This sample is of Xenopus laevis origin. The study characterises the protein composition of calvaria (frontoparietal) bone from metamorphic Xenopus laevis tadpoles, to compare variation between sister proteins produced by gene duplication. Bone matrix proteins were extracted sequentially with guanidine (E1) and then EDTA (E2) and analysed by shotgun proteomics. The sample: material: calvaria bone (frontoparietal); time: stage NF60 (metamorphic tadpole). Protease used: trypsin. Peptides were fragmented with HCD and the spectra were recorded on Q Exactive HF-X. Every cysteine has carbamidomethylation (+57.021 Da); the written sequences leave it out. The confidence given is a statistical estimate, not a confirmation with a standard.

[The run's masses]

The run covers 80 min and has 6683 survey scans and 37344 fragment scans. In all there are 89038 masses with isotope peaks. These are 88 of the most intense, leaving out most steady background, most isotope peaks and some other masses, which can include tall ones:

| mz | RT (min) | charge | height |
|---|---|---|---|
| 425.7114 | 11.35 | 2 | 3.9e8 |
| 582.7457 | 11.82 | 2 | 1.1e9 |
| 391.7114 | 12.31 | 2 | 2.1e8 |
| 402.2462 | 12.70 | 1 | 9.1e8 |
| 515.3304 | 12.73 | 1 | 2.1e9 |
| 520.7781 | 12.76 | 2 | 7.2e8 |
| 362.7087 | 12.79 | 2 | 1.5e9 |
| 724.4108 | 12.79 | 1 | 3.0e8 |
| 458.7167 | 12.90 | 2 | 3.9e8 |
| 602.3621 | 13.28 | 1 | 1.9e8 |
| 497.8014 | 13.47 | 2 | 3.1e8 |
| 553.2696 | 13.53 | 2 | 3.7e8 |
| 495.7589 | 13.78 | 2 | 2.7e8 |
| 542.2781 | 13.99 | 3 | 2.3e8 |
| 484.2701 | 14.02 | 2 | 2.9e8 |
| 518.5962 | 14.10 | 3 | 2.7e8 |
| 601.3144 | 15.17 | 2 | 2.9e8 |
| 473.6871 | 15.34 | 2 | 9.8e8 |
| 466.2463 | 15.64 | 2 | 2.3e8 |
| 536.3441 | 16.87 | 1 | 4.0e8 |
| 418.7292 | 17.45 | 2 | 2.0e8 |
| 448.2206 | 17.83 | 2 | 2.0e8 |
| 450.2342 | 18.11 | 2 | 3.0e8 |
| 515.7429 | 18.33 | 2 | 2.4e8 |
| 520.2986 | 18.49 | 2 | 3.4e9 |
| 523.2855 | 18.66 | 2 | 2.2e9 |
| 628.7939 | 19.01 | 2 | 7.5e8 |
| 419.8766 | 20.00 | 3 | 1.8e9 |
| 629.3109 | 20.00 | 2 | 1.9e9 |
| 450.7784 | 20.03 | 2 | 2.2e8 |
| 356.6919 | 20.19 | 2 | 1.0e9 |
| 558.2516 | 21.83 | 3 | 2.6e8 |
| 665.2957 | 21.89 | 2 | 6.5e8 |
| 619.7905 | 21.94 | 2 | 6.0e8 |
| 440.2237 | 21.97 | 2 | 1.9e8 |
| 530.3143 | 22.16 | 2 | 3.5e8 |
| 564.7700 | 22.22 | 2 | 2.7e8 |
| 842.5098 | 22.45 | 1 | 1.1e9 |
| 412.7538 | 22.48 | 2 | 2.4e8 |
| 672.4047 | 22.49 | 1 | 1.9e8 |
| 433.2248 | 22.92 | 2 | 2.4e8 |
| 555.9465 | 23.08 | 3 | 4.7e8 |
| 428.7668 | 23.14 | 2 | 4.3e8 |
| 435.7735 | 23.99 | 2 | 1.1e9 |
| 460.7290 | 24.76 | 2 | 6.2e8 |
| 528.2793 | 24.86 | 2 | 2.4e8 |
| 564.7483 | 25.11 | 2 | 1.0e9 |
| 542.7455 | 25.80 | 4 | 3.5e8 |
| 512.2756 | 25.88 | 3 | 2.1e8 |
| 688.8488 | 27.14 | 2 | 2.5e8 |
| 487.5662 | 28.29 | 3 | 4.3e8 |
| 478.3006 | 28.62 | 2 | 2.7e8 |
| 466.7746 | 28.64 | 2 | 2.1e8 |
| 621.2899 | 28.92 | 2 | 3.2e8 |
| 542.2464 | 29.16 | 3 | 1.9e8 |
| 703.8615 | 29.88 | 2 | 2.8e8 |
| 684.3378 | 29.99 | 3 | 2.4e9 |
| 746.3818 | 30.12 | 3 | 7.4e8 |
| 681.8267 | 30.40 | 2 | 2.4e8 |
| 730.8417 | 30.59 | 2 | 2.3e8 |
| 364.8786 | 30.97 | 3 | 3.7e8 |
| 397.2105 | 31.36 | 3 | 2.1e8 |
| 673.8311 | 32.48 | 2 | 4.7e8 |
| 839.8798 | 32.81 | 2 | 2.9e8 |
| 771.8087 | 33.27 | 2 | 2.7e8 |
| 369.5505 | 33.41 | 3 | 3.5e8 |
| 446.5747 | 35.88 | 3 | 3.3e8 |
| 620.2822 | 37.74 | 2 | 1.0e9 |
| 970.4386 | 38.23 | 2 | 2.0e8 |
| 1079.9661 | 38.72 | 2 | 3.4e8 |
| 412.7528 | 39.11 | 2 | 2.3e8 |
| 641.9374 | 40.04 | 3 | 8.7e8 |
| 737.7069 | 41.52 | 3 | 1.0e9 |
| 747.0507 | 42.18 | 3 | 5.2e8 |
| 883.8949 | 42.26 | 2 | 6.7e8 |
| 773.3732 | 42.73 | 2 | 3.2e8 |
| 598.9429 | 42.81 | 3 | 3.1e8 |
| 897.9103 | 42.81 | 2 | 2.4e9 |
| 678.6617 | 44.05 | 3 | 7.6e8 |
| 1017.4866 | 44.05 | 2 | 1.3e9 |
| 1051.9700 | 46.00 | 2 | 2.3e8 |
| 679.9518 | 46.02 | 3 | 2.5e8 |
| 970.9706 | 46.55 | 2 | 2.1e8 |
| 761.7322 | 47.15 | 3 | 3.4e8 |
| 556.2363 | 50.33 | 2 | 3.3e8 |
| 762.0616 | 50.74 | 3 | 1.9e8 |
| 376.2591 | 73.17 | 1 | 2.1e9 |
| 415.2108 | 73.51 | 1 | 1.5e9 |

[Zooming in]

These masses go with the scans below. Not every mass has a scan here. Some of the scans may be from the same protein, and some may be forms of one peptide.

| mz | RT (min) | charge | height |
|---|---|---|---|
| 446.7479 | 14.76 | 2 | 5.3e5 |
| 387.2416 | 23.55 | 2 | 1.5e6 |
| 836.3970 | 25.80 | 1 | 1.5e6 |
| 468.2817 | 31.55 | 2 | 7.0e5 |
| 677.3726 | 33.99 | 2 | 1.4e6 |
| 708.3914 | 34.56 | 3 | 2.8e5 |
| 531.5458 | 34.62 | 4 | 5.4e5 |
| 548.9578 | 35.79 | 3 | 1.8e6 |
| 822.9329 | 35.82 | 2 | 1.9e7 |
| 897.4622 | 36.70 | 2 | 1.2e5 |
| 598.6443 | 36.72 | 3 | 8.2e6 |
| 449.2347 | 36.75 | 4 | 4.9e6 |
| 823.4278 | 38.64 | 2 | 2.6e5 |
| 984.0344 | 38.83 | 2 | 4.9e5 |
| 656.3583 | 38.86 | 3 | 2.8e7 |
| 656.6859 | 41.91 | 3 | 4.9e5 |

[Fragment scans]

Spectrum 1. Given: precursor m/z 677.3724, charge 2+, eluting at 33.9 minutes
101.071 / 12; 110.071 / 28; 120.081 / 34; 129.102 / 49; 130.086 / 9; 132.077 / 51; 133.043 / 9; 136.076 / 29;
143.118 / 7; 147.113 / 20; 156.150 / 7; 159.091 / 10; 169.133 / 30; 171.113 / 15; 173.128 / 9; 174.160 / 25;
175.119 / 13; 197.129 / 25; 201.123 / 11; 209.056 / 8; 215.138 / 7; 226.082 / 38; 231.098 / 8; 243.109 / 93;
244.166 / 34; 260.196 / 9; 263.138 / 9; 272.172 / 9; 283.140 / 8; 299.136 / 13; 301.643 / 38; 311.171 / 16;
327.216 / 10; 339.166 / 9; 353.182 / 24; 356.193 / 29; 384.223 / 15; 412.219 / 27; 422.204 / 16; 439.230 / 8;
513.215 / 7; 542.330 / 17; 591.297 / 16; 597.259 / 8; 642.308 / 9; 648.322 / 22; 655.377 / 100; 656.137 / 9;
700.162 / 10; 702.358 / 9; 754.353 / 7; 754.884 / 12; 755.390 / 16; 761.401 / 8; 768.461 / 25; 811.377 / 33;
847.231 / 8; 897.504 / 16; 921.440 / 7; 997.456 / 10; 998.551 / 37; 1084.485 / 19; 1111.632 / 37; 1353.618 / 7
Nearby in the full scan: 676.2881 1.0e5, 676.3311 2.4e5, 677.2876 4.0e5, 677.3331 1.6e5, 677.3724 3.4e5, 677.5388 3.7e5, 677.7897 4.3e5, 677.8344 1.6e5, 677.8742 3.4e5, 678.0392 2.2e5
Peak assignments: 147.113 [y1], 244.166 [y2], 655.377 [y6], 768.461 [y7], 897.504 [y8], 998.551 [y9], 1111.632 [y10], 243.109 [b2], 356.193 [b3], 129.102 [y1-H2O], 130.086 [y1-NH3], 226.082 [b2-NH3], 339.166 [b3-NH3], 439.230 [b4-H2O], 299.136 [PSN internal], 412.219 [IPSN internal], 101.071 [Q immonium]
Potential peptides: {"NQLTEIPSNLPK": "secure, 99%"}
From: Asporin L homeolog (aspn.L, Q5XHD6)

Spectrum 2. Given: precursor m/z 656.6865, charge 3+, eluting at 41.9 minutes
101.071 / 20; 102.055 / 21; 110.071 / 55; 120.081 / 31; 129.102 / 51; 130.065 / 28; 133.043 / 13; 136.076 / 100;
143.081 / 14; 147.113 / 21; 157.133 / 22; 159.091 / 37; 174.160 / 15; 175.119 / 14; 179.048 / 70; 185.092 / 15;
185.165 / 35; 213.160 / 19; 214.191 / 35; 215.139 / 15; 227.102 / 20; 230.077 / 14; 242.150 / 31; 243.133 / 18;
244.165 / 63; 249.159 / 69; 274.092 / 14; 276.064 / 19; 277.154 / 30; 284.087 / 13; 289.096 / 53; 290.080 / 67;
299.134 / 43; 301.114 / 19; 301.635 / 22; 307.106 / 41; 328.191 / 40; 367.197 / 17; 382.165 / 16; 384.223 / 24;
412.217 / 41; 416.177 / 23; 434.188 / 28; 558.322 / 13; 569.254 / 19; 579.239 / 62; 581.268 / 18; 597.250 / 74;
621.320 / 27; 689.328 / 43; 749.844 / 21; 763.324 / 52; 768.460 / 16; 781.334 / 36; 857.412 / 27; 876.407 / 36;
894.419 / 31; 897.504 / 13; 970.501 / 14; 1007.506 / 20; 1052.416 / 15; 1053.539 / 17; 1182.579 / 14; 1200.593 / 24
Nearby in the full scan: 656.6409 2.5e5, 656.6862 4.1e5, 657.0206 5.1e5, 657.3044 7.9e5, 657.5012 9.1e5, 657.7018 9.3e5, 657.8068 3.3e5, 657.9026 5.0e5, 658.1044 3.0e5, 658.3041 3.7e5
Relative to scan 1, the neutral mass is about 614.31 Da heavier. Recurring here: that scan's y1, y2, y7 and y8. Shifted by that mass: scan 1's b2 to 857.412 (b7 here), b3 to 970.501 (b8 here).
Peak assignments: 147.113 [y1], 244.165 [y2], 558.322 [y5], 328.191 [y6^2+], 768.460 [y7], 897.504 [y8], 277.154 [b2], 857.412 [b7], 970.501 [b8], 1200.593 [b10], 129.102 [y1-H2O], 1053.539 [b9-H2O], 1182.579 [b10-H2O], 249.159 [a2], 299.134 [PSN internal], 412.217 [IPSN internal], 101.071 [Q immonium], 102.055 [E immonium], 110.071 [H immonium], 136.076 [Y immonium]
Potential peptides: {"LYLSHN(+0.98)QLTEIPSNLPK": "favoured, 75%", "LYLSHNQ(+0.98)LTEIPSNLPK": "outside chance, 20%"}
The peaks do not settle the modification site.
From: Asporin L homeolog (aspn.L, Q5XHD6)

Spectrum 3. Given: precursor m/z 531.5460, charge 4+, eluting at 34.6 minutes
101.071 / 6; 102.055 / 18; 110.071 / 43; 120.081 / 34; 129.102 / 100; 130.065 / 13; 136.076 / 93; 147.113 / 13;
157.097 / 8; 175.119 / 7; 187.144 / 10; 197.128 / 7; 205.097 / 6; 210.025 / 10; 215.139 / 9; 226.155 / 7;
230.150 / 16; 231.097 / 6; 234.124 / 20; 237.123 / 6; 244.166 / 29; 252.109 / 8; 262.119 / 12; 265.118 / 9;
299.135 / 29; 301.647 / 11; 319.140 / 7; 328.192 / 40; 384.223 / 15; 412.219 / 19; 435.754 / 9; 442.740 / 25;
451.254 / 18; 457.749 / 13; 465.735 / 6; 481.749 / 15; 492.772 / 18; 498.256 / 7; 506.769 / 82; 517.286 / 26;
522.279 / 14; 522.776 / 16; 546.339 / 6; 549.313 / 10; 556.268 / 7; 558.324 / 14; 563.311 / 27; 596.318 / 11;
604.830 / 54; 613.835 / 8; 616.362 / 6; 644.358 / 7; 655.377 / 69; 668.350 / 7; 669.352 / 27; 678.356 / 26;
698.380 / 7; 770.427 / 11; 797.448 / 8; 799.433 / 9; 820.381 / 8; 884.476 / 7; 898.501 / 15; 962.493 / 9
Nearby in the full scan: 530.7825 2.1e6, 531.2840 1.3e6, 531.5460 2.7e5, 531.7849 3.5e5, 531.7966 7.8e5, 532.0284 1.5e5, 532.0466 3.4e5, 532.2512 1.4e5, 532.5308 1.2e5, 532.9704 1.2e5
Relative to scan 1, the neutral mass is about 769.42 Da heavier. The peaks in common include scan 1's y1, y2 and y6.
Peak assignments: 147.113 [y1], 244.166 [y2], 558.324 [y5], 655.377 [y6], 328.192 [y6^2+], 546.339 [b4], 770.427 [b6], 884.476 [b7], 442.740 [b7^2+], 506.769 [b8^2+], 563.311 [b9^2+], 613.835 [b10^2+], 678.356 [b11^2+], 129.102 [y1-H2O], 226.155 [y2-H2O], 498.256 [b8-NH3^2+], 604.830 [b10-H2O^2+], 669.352 [b11-H2O^2+], 187.144 [LT-CO internal], 197.128 [LT-H2O internal], 215.139 [LT internal], 231.097 [TE internal], 252.109 [HN internal], 299.135 [PSN internal], 412.219 [IPSN internal], 101.071 [Q immonium], 102.055 [E immonium], 110.071 [H immonium], 136.076 [Y immonium]
Potential peptides: {"RLYLSHNQLTEIPSNLPK": "secure, 99%"}
From: Asporin L homeolog (aspn.L, Q5XHD6)

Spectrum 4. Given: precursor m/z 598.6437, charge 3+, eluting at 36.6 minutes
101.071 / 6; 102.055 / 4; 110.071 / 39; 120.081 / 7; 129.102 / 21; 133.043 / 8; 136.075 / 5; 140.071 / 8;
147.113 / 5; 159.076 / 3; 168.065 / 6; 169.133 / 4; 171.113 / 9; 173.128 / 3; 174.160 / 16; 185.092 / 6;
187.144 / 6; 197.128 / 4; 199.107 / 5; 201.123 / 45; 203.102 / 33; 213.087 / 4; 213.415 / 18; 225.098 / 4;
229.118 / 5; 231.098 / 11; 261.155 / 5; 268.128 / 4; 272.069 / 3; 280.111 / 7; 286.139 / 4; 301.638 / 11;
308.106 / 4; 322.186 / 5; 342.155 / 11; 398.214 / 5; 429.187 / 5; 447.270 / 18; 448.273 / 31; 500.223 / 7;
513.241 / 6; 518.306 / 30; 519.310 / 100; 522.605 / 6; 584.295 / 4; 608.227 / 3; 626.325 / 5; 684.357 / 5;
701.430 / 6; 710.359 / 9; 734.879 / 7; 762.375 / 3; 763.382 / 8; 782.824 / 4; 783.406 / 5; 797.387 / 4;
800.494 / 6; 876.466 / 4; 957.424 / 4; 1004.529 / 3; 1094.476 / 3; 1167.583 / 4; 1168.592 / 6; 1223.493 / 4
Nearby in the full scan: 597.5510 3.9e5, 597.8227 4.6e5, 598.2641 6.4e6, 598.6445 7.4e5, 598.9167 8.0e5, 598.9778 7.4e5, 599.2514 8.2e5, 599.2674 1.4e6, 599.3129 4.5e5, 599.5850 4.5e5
Peak assignments: 147.113 [y1], 261.155 [y2], 398.214 [y3], 513.241 [y4], 626.325 [y5], 763.382 [y6], 876.466 [y7], 1004.529 [y8], 1167.583 [y9], 584.295 [y9^2+], 684.357 [y11^2+], 734.879 [y12^2+], 783.406 [y13^2+], 522.605 [y13^3+], 229.118 [b2], 1168.592 [b10], 129.102 [y1-H2O], 201.123 [a2], 268.128 [PTS-H2O internal], 286.139 [PTS internal], 101.071 [Q immonium], 110.071 [H immonium], 136.075 [Y immonium]
Potential peptides: {"DLPTSIYQLHLDHNK": "secure, 99%"}
From: Asporin L homeolog (aspn.L, Q5XHD6)

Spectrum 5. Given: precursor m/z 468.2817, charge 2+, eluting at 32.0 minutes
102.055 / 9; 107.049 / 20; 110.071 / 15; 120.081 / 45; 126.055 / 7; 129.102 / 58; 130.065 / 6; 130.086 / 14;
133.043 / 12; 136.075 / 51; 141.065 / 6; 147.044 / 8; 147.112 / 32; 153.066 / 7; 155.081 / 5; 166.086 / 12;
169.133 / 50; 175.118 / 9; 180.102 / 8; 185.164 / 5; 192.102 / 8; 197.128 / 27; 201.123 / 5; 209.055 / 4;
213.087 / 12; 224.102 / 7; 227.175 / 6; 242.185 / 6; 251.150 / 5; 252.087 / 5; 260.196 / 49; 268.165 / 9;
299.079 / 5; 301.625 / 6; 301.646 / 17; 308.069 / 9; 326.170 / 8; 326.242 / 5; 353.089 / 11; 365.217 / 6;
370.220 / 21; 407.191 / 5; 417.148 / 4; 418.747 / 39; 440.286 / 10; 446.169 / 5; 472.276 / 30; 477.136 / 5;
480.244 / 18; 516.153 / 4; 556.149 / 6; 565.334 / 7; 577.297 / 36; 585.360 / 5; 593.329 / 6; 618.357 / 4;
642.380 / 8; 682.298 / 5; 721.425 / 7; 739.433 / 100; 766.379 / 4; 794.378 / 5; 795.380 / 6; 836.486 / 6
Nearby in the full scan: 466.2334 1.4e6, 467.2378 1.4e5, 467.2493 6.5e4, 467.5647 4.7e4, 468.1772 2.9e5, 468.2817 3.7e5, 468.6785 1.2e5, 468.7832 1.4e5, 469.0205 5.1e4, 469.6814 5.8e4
Peak assignments: 147.112 [y1], 260.196 [y2], 472.276 [y4], 585.360 [y5], 642.380 [y6], 739.433 [y7], 370.220 [y7^2+], 836.486 [y8], 418.747 [y8^2+], 197.128 [b2], 129.102 [y1-H2O], 130.086 [y1-NH3], 242.185 [y2-H2O], 721.425 [y7-H2O], 169.133 [a2], 155.081 [PG internal], 213.087 [PD internal], 268.165 [PGL internal], 326.170 [LPD internal], 365.217 [PPGL internal], 480.244 [PGLPD internal], 577.297 [PPGLPD internal], 593.329 [PGLPDL internal]
Potential peptides: {"VPPGLPDLK": "secure, 98%"}
From: a variant or close relative of Asporin L homeolog (aspn.L, Q5XHD6)

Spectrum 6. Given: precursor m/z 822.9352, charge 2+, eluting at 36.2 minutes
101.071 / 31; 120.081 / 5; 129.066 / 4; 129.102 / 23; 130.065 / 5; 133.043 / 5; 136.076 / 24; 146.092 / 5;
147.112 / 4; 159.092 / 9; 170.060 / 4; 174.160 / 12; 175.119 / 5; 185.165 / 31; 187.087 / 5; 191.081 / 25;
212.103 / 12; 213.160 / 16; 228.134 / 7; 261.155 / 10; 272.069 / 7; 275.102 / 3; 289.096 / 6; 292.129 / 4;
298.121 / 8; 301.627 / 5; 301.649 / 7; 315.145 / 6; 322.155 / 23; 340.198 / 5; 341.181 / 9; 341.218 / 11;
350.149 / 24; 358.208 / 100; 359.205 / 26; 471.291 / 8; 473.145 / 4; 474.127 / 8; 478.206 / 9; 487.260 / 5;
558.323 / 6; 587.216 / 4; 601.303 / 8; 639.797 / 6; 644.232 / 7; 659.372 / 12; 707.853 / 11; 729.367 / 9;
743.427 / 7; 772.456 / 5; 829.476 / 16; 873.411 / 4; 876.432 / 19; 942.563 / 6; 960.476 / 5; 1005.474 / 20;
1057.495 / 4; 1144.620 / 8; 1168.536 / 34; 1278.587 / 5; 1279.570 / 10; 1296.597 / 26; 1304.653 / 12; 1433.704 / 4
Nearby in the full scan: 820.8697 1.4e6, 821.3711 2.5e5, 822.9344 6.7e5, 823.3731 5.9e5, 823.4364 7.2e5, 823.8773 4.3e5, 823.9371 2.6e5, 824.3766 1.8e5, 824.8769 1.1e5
Peak assignments: 147.112 [y1], 261.155 [y2], 358.208 [y3], 471.291 [y4], 558.323 [y5], 659.372 [y6], 772.456 [y7], 829.476 [y8], 942.563 [y9], 1144.620 [y11], 1304.653 [y12], 213.160 [b2], 341.218 [b3], 873.411 [b8], 129.102 [y1-H2O], 340.198 [y3-H2O], 341.181 [y3-NH3], 707.853 [y13-H2O^2+], 185.165 [a2], 101.071 [Q immonium], 133.043 [C(cam) immonium]
Potential peptides: {"IVQCSDLGLTSIPNK": "secure, 99%"}
From: Asporin L homeolog (aspn.L, Q5XHD6)
Looks chimeric with: YWQYEFQNQPSR (2+, m/z 823.38): 175.119 [y1], 350.149 [b2], 359.205 [y3], 478.206 [b3], 487.260 [y4], 601.303 [y5], 729.367 [y6], 876.432 [y7], 1005.474 [y8], 1168.536 [y9], 1296.597 [y10]

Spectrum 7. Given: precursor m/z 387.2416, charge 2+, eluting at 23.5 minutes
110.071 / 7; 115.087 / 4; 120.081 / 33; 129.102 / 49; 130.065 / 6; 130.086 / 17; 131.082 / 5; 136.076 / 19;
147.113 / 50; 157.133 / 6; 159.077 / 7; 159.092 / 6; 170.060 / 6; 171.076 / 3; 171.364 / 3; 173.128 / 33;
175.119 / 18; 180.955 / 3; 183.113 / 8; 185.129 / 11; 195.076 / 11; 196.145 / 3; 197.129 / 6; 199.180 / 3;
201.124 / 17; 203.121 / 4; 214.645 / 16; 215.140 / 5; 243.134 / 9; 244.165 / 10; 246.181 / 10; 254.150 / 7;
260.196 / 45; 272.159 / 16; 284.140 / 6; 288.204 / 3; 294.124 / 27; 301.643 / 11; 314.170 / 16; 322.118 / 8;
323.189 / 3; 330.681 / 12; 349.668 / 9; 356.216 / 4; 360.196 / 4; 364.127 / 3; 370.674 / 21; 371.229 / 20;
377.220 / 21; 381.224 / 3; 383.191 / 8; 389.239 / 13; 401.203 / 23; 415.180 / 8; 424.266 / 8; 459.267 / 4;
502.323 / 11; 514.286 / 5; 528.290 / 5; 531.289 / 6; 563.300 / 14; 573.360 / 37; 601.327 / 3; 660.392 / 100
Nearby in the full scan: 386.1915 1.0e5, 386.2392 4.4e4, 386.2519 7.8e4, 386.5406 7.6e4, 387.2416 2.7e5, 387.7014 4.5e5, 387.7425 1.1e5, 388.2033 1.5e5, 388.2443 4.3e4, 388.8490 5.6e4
Peak assignments: 147.113 [y1], 260.196 [y2], 389.239 [y3], 502.323 [y4], 573.360 [y5], 660.392 [y6], 201.124 [b2], 272.159 [b3], 514.286 [b5], 129.102 [y1-H2O], 130.086 [y1-NH3], 371.229 [y3-H2O], 183.113 [b2-H2O], 254.150 [b3-H2O], 173.128 [a2], 244.165 [a3], 131.082 [SA-CO internal], 157.133 [AI-CO internal], 159.077 [SA internal], 185.129 [AI internal], 215.140 [IE-CO internal], 243.134 [IE internal], 314.170 [AIE internal], 356.216 [IEL internal], 401.203 [SAIE internal]
Potential peptides: {"ISAIELK": "probable, 95%"}
From: a variant or close relative of Asporin L homeolog (aspn.L, Q5XHD6)

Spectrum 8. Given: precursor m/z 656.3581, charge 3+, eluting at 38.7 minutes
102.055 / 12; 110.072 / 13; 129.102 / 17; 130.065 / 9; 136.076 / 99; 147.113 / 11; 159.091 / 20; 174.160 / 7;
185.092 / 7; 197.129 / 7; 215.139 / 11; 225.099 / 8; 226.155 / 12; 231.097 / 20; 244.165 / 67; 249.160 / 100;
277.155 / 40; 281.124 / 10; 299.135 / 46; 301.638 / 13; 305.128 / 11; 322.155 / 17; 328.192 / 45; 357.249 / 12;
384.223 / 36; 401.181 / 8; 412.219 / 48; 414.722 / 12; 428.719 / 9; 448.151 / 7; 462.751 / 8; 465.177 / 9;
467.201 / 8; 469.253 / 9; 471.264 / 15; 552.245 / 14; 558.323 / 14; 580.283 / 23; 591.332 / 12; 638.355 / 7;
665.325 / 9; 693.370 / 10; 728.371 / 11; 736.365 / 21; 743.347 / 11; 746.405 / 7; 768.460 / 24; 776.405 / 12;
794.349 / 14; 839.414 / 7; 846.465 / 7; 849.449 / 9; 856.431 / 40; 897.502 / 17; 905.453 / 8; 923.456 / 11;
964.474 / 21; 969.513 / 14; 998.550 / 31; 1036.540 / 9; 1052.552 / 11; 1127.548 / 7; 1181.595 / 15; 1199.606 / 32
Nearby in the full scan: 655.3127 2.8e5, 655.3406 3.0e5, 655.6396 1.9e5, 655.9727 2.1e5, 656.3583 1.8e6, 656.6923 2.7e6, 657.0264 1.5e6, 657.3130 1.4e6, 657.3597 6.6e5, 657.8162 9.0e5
Compared with scan 3, this peptide measures about 156.10 Da lighter. The peaks in common include scan 3's y1, y2, y5 and y6^2+. Moved by the same mass, divided by the ion's charge: that scan's b7 to 728.371 (b6 here), b8^2+ to 428.719 (b7^2+ here).
Peak assignments: 147.113 [y1], 244.165 [y2], 357.249 [y3], 558.323 [y5], 328.192 [y6^2+], 768.460 [y7], 897.502 [y8], 998.550 [y9], 277.155 [b2], 728.371 [b6], 856.431 [b7], 428.719 [b7^2+], 969.513 [b8], 1199.606 [b10], 129.102 [y1-H2O], 226.155 [y2-H2O], 638.355 [y6-NH3], 1052.552 [b9-H2O], 1181.595 [b10-H2O], 249.160 [a2], 185.092 [PS internal], 197.129 [LT-H2O internal], 215.139 [LT internal], 225.099 [SH internal], 231.097 [TE internal], 281.124 [PSN-H2O internal], 299.135 [PSN internal], 412.219 [IPSN internal], 467.201 [SHNQ internal], 102.055 [E immonium], 110.072 [H immonium], 136.076 [Y immonium]
Potential peptides: {"LYLSHNQLTEIPSNLPK": "secure, 99%"}
From: Asporin L homeolog (aspn.L, Q5XHD6)
Looks chimeric with: WYDIAIGSTCK (2+, m/z 657.31): 465.177 [b3], 552.245 [y5], 665.325 [y6], 736.365 [y7], 849.449 [y8], 964.474 [y9]

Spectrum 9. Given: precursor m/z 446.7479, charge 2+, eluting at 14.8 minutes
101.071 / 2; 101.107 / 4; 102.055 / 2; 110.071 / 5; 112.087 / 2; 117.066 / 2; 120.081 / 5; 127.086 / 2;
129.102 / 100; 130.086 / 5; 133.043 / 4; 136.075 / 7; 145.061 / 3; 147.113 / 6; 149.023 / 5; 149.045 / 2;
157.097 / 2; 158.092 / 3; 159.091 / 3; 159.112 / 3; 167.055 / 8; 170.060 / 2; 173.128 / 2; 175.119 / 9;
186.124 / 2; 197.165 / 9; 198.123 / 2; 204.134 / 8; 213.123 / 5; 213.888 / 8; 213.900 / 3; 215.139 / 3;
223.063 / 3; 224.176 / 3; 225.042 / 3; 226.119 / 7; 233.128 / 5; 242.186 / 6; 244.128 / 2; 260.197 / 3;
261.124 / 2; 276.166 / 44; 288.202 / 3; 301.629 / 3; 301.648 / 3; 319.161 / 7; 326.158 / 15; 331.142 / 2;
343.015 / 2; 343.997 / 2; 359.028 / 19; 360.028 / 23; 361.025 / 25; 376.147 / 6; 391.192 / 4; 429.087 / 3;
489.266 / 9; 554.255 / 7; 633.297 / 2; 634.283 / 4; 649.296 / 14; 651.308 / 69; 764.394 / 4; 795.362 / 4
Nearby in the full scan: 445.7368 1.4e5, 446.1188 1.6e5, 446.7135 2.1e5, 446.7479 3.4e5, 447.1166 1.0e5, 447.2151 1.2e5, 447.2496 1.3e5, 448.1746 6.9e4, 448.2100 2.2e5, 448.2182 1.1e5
Peak assignments: 175.119 [y1], 276.166 [y2], 391.192 [y3], 554.255 [y4], 651.308 [y5], 326.158 [y5^2+], 764.394 [y6], 242.186 [b2], 158.092 [y1-NH3], 633.297 [y5-H2O], 634.283 [y5-NH3], 224.176 [b2-H2O], 101.107 [a1], 376.147 [PYD internal], 112.087 [R-NH3 immonium], 136.075 [Y immonium]
Potential peptides: {"KIPYDTR": "secure, 99%"}
From: Asporin L homeolog (aspn.L, Q5XHD6)

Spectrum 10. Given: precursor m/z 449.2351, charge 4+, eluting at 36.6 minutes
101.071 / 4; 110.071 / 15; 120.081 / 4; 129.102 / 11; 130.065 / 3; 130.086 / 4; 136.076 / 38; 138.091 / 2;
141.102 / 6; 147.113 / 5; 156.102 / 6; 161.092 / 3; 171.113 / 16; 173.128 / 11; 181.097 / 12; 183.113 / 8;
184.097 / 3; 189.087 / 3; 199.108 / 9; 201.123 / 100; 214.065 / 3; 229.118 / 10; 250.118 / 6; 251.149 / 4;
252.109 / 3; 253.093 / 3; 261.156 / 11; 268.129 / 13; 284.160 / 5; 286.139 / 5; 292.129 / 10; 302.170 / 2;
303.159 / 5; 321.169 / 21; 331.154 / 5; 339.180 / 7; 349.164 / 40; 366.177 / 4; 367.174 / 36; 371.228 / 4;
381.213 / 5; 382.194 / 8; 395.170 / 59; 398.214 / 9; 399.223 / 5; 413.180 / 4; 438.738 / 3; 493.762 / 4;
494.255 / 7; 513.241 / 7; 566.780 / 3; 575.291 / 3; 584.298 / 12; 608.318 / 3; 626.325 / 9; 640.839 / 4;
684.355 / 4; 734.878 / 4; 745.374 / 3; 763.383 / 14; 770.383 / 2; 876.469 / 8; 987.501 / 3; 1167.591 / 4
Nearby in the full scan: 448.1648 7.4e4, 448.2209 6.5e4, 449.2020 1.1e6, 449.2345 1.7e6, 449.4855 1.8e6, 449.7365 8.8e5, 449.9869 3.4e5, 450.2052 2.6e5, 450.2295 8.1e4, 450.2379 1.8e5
The same neutral mass as scan 4, in a different charge state and at about the same time. The peaks in common include that scan's y4, y5, y6, y7, y9, y9^2+, y11^2+ and y12^2+.
Peak assignments: 147.113 [y1], 261.156 [y2], 398.214 [y3], 513.241 [y4], 626.325 [y5], 763.383 [y6], 382.194 [y6^2+], 876.469 [y7], 438.738 [y7^2+], 1167.591 [y9], 584.298 [y9^2+], 640.839 [y10^2+], 684.355 [y11^2+], 734.878 [y12^2+], 229.118 [b2], 129.102 [y1-H2O], 130.086 [y1-NH3], 608.318 [y5-H2O], 745.374 [y6-H2O], 987.501 [y8-NH3], 493.762 [y8-H2O^2+], 494.255 [y8-NH3^2+], 575.291 [y9-H2O^2+], 201.123 [a2], 161.092 [TS-CO internal], 171.113 [PT-CO internal], 181.097 [PT-H2O internal], 189.087 [TS internal], 199.108 [PT internal], 251.149 [LH internal], 252.109 [HN internal], 253.093 [DH internal], 268.129 [PTS-H2O internal], 284.160 [TSI-H2O internal], 286.139 [PTS internal], 292.129 [YQ internal], 302.170 [TSI internal], 366.177 [HLD internal], 399.223 [LPTS internal], 101.071 [Q immonium], 110.071 [H immonium], 136.076 [Y immonium]
Potential peptides: {"DLPTSIYQLHLDHNK": "secure, 99%"}
From: Asporin L homeolog (aspn.L, Q5XHD6)

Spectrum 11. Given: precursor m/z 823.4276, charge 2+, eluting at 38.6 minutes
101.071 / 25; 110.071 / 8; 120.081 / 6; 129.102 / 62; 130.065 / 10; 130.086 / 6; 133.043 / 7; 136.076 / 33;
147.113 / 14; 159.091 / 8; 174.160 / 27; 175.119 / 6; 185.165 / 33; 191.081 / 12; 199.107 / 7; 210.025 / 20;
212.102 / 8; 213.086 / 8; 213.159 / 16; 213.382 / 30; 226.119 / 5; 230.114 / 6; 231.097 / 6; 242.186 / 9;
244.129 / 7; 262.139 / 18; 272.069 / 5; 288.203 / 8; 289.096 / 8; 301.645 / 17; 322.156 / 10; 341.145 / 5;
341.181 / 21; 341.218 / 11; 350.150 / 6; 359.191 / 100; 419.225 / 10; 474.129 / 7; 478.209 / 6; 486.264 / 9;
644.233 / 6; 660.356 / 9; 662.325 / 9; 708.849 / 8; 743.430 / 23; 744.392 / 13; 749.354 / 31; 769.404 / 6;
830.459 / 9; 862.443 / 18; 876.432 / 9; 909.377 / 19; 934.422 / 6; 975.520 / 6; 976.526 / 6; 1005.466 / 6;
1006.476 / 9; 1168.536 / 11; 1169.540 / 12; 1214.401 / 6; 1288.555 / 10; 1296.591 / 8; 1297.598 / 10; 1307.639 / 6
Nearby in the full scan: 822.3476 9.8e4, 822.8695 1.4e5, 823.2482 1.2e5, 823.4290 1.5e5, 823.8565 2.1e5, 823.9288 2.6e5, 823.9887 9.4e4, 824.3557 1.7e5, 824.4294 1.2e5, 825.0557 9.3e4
Relative to scan 6, this peptide measures about 0.98 Da heavier. Shared peaks include that scan's b2, b3 and y1. Moved by the same mass: that scan's y2 to 262.139, y3 to 359.191, y6 to 660.356, y8 to 830.459.
Peak assignments: 147.113 [y1], 262.139 [y2], 359.191 [y3], 660.356 [y6], 830.459 [y8], 213.159 [b2], 341.218 [b3], 129.102 [y1-H2O], 130.086 [y1-NH3], 244.129 [y2-H2O], 341.181 [y3-H2O], 185.165 [a2], 101.071 [Q immonium], 133.043 [C(cam) immonium]
Potential peptides: {"IVQCSDLGLTSIPN(+0.98)K": "secure, 99%"}
From: Asporin L homeolog (aspn.L, Q5XHD6)

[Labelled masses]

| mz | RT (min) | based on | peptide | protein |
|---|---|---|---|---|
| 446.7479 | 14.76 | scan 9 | KIPYDTR | aspn.L |
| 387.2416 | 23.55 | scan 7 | ISAIELK | a variant or close relative of aspn.L |
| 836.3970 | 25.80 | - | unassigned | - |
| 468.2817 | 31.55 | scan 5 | VPPGLPDLK | a variant or close relative of aspn.L |
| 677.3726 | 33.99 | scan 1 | NQLTEIPSNLPK | aspn.L |
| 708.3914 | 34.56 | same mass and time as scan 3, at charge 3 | RLYLSHNQLTEIPSNLPK | aspn.L |
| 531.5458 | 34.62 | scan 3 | RLYLSHNQLTEIPSNLPK | aspn.L |
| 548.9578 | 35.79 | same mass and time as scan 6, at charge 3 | IVQCSDLGLTSIPNK | aspn.L |
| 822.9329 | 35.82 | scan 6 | IVQCSDLGLTSIPNK | aspn.L |
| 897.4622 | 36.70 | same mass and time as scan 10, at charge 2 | DLPTSIYQLHLDHNK | aspn.L |
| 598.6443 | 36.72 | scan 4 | DLPTSIYQLHLDHNK | aspn.L |
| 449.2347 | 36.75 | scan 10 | DLPTSIYQLHLDHNK | aspn.L |
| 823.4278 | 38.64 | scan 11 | IVQCSDLGLTSIPN(+0.98)K | aspn.L |
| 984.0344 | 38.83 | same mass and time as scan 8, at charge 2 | LYLSHNQLTEIPSNLPK | aspn.L |
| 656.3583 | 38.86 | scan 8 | LYLSHNQLTEIPSNLPK | aspn.L |
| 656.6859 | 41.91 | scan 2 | LYLSHN(+0.98)QLTEIPSNLPK (site uncertain) | aspn.L |

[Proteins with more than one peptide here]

- Scans 1, 2, 3, 4, 5, 6, 7, 8, 9, 10 and 11: 8 peptides of Asporin L homeolog (aspn.L, Q5XHD6) or of its close relatives.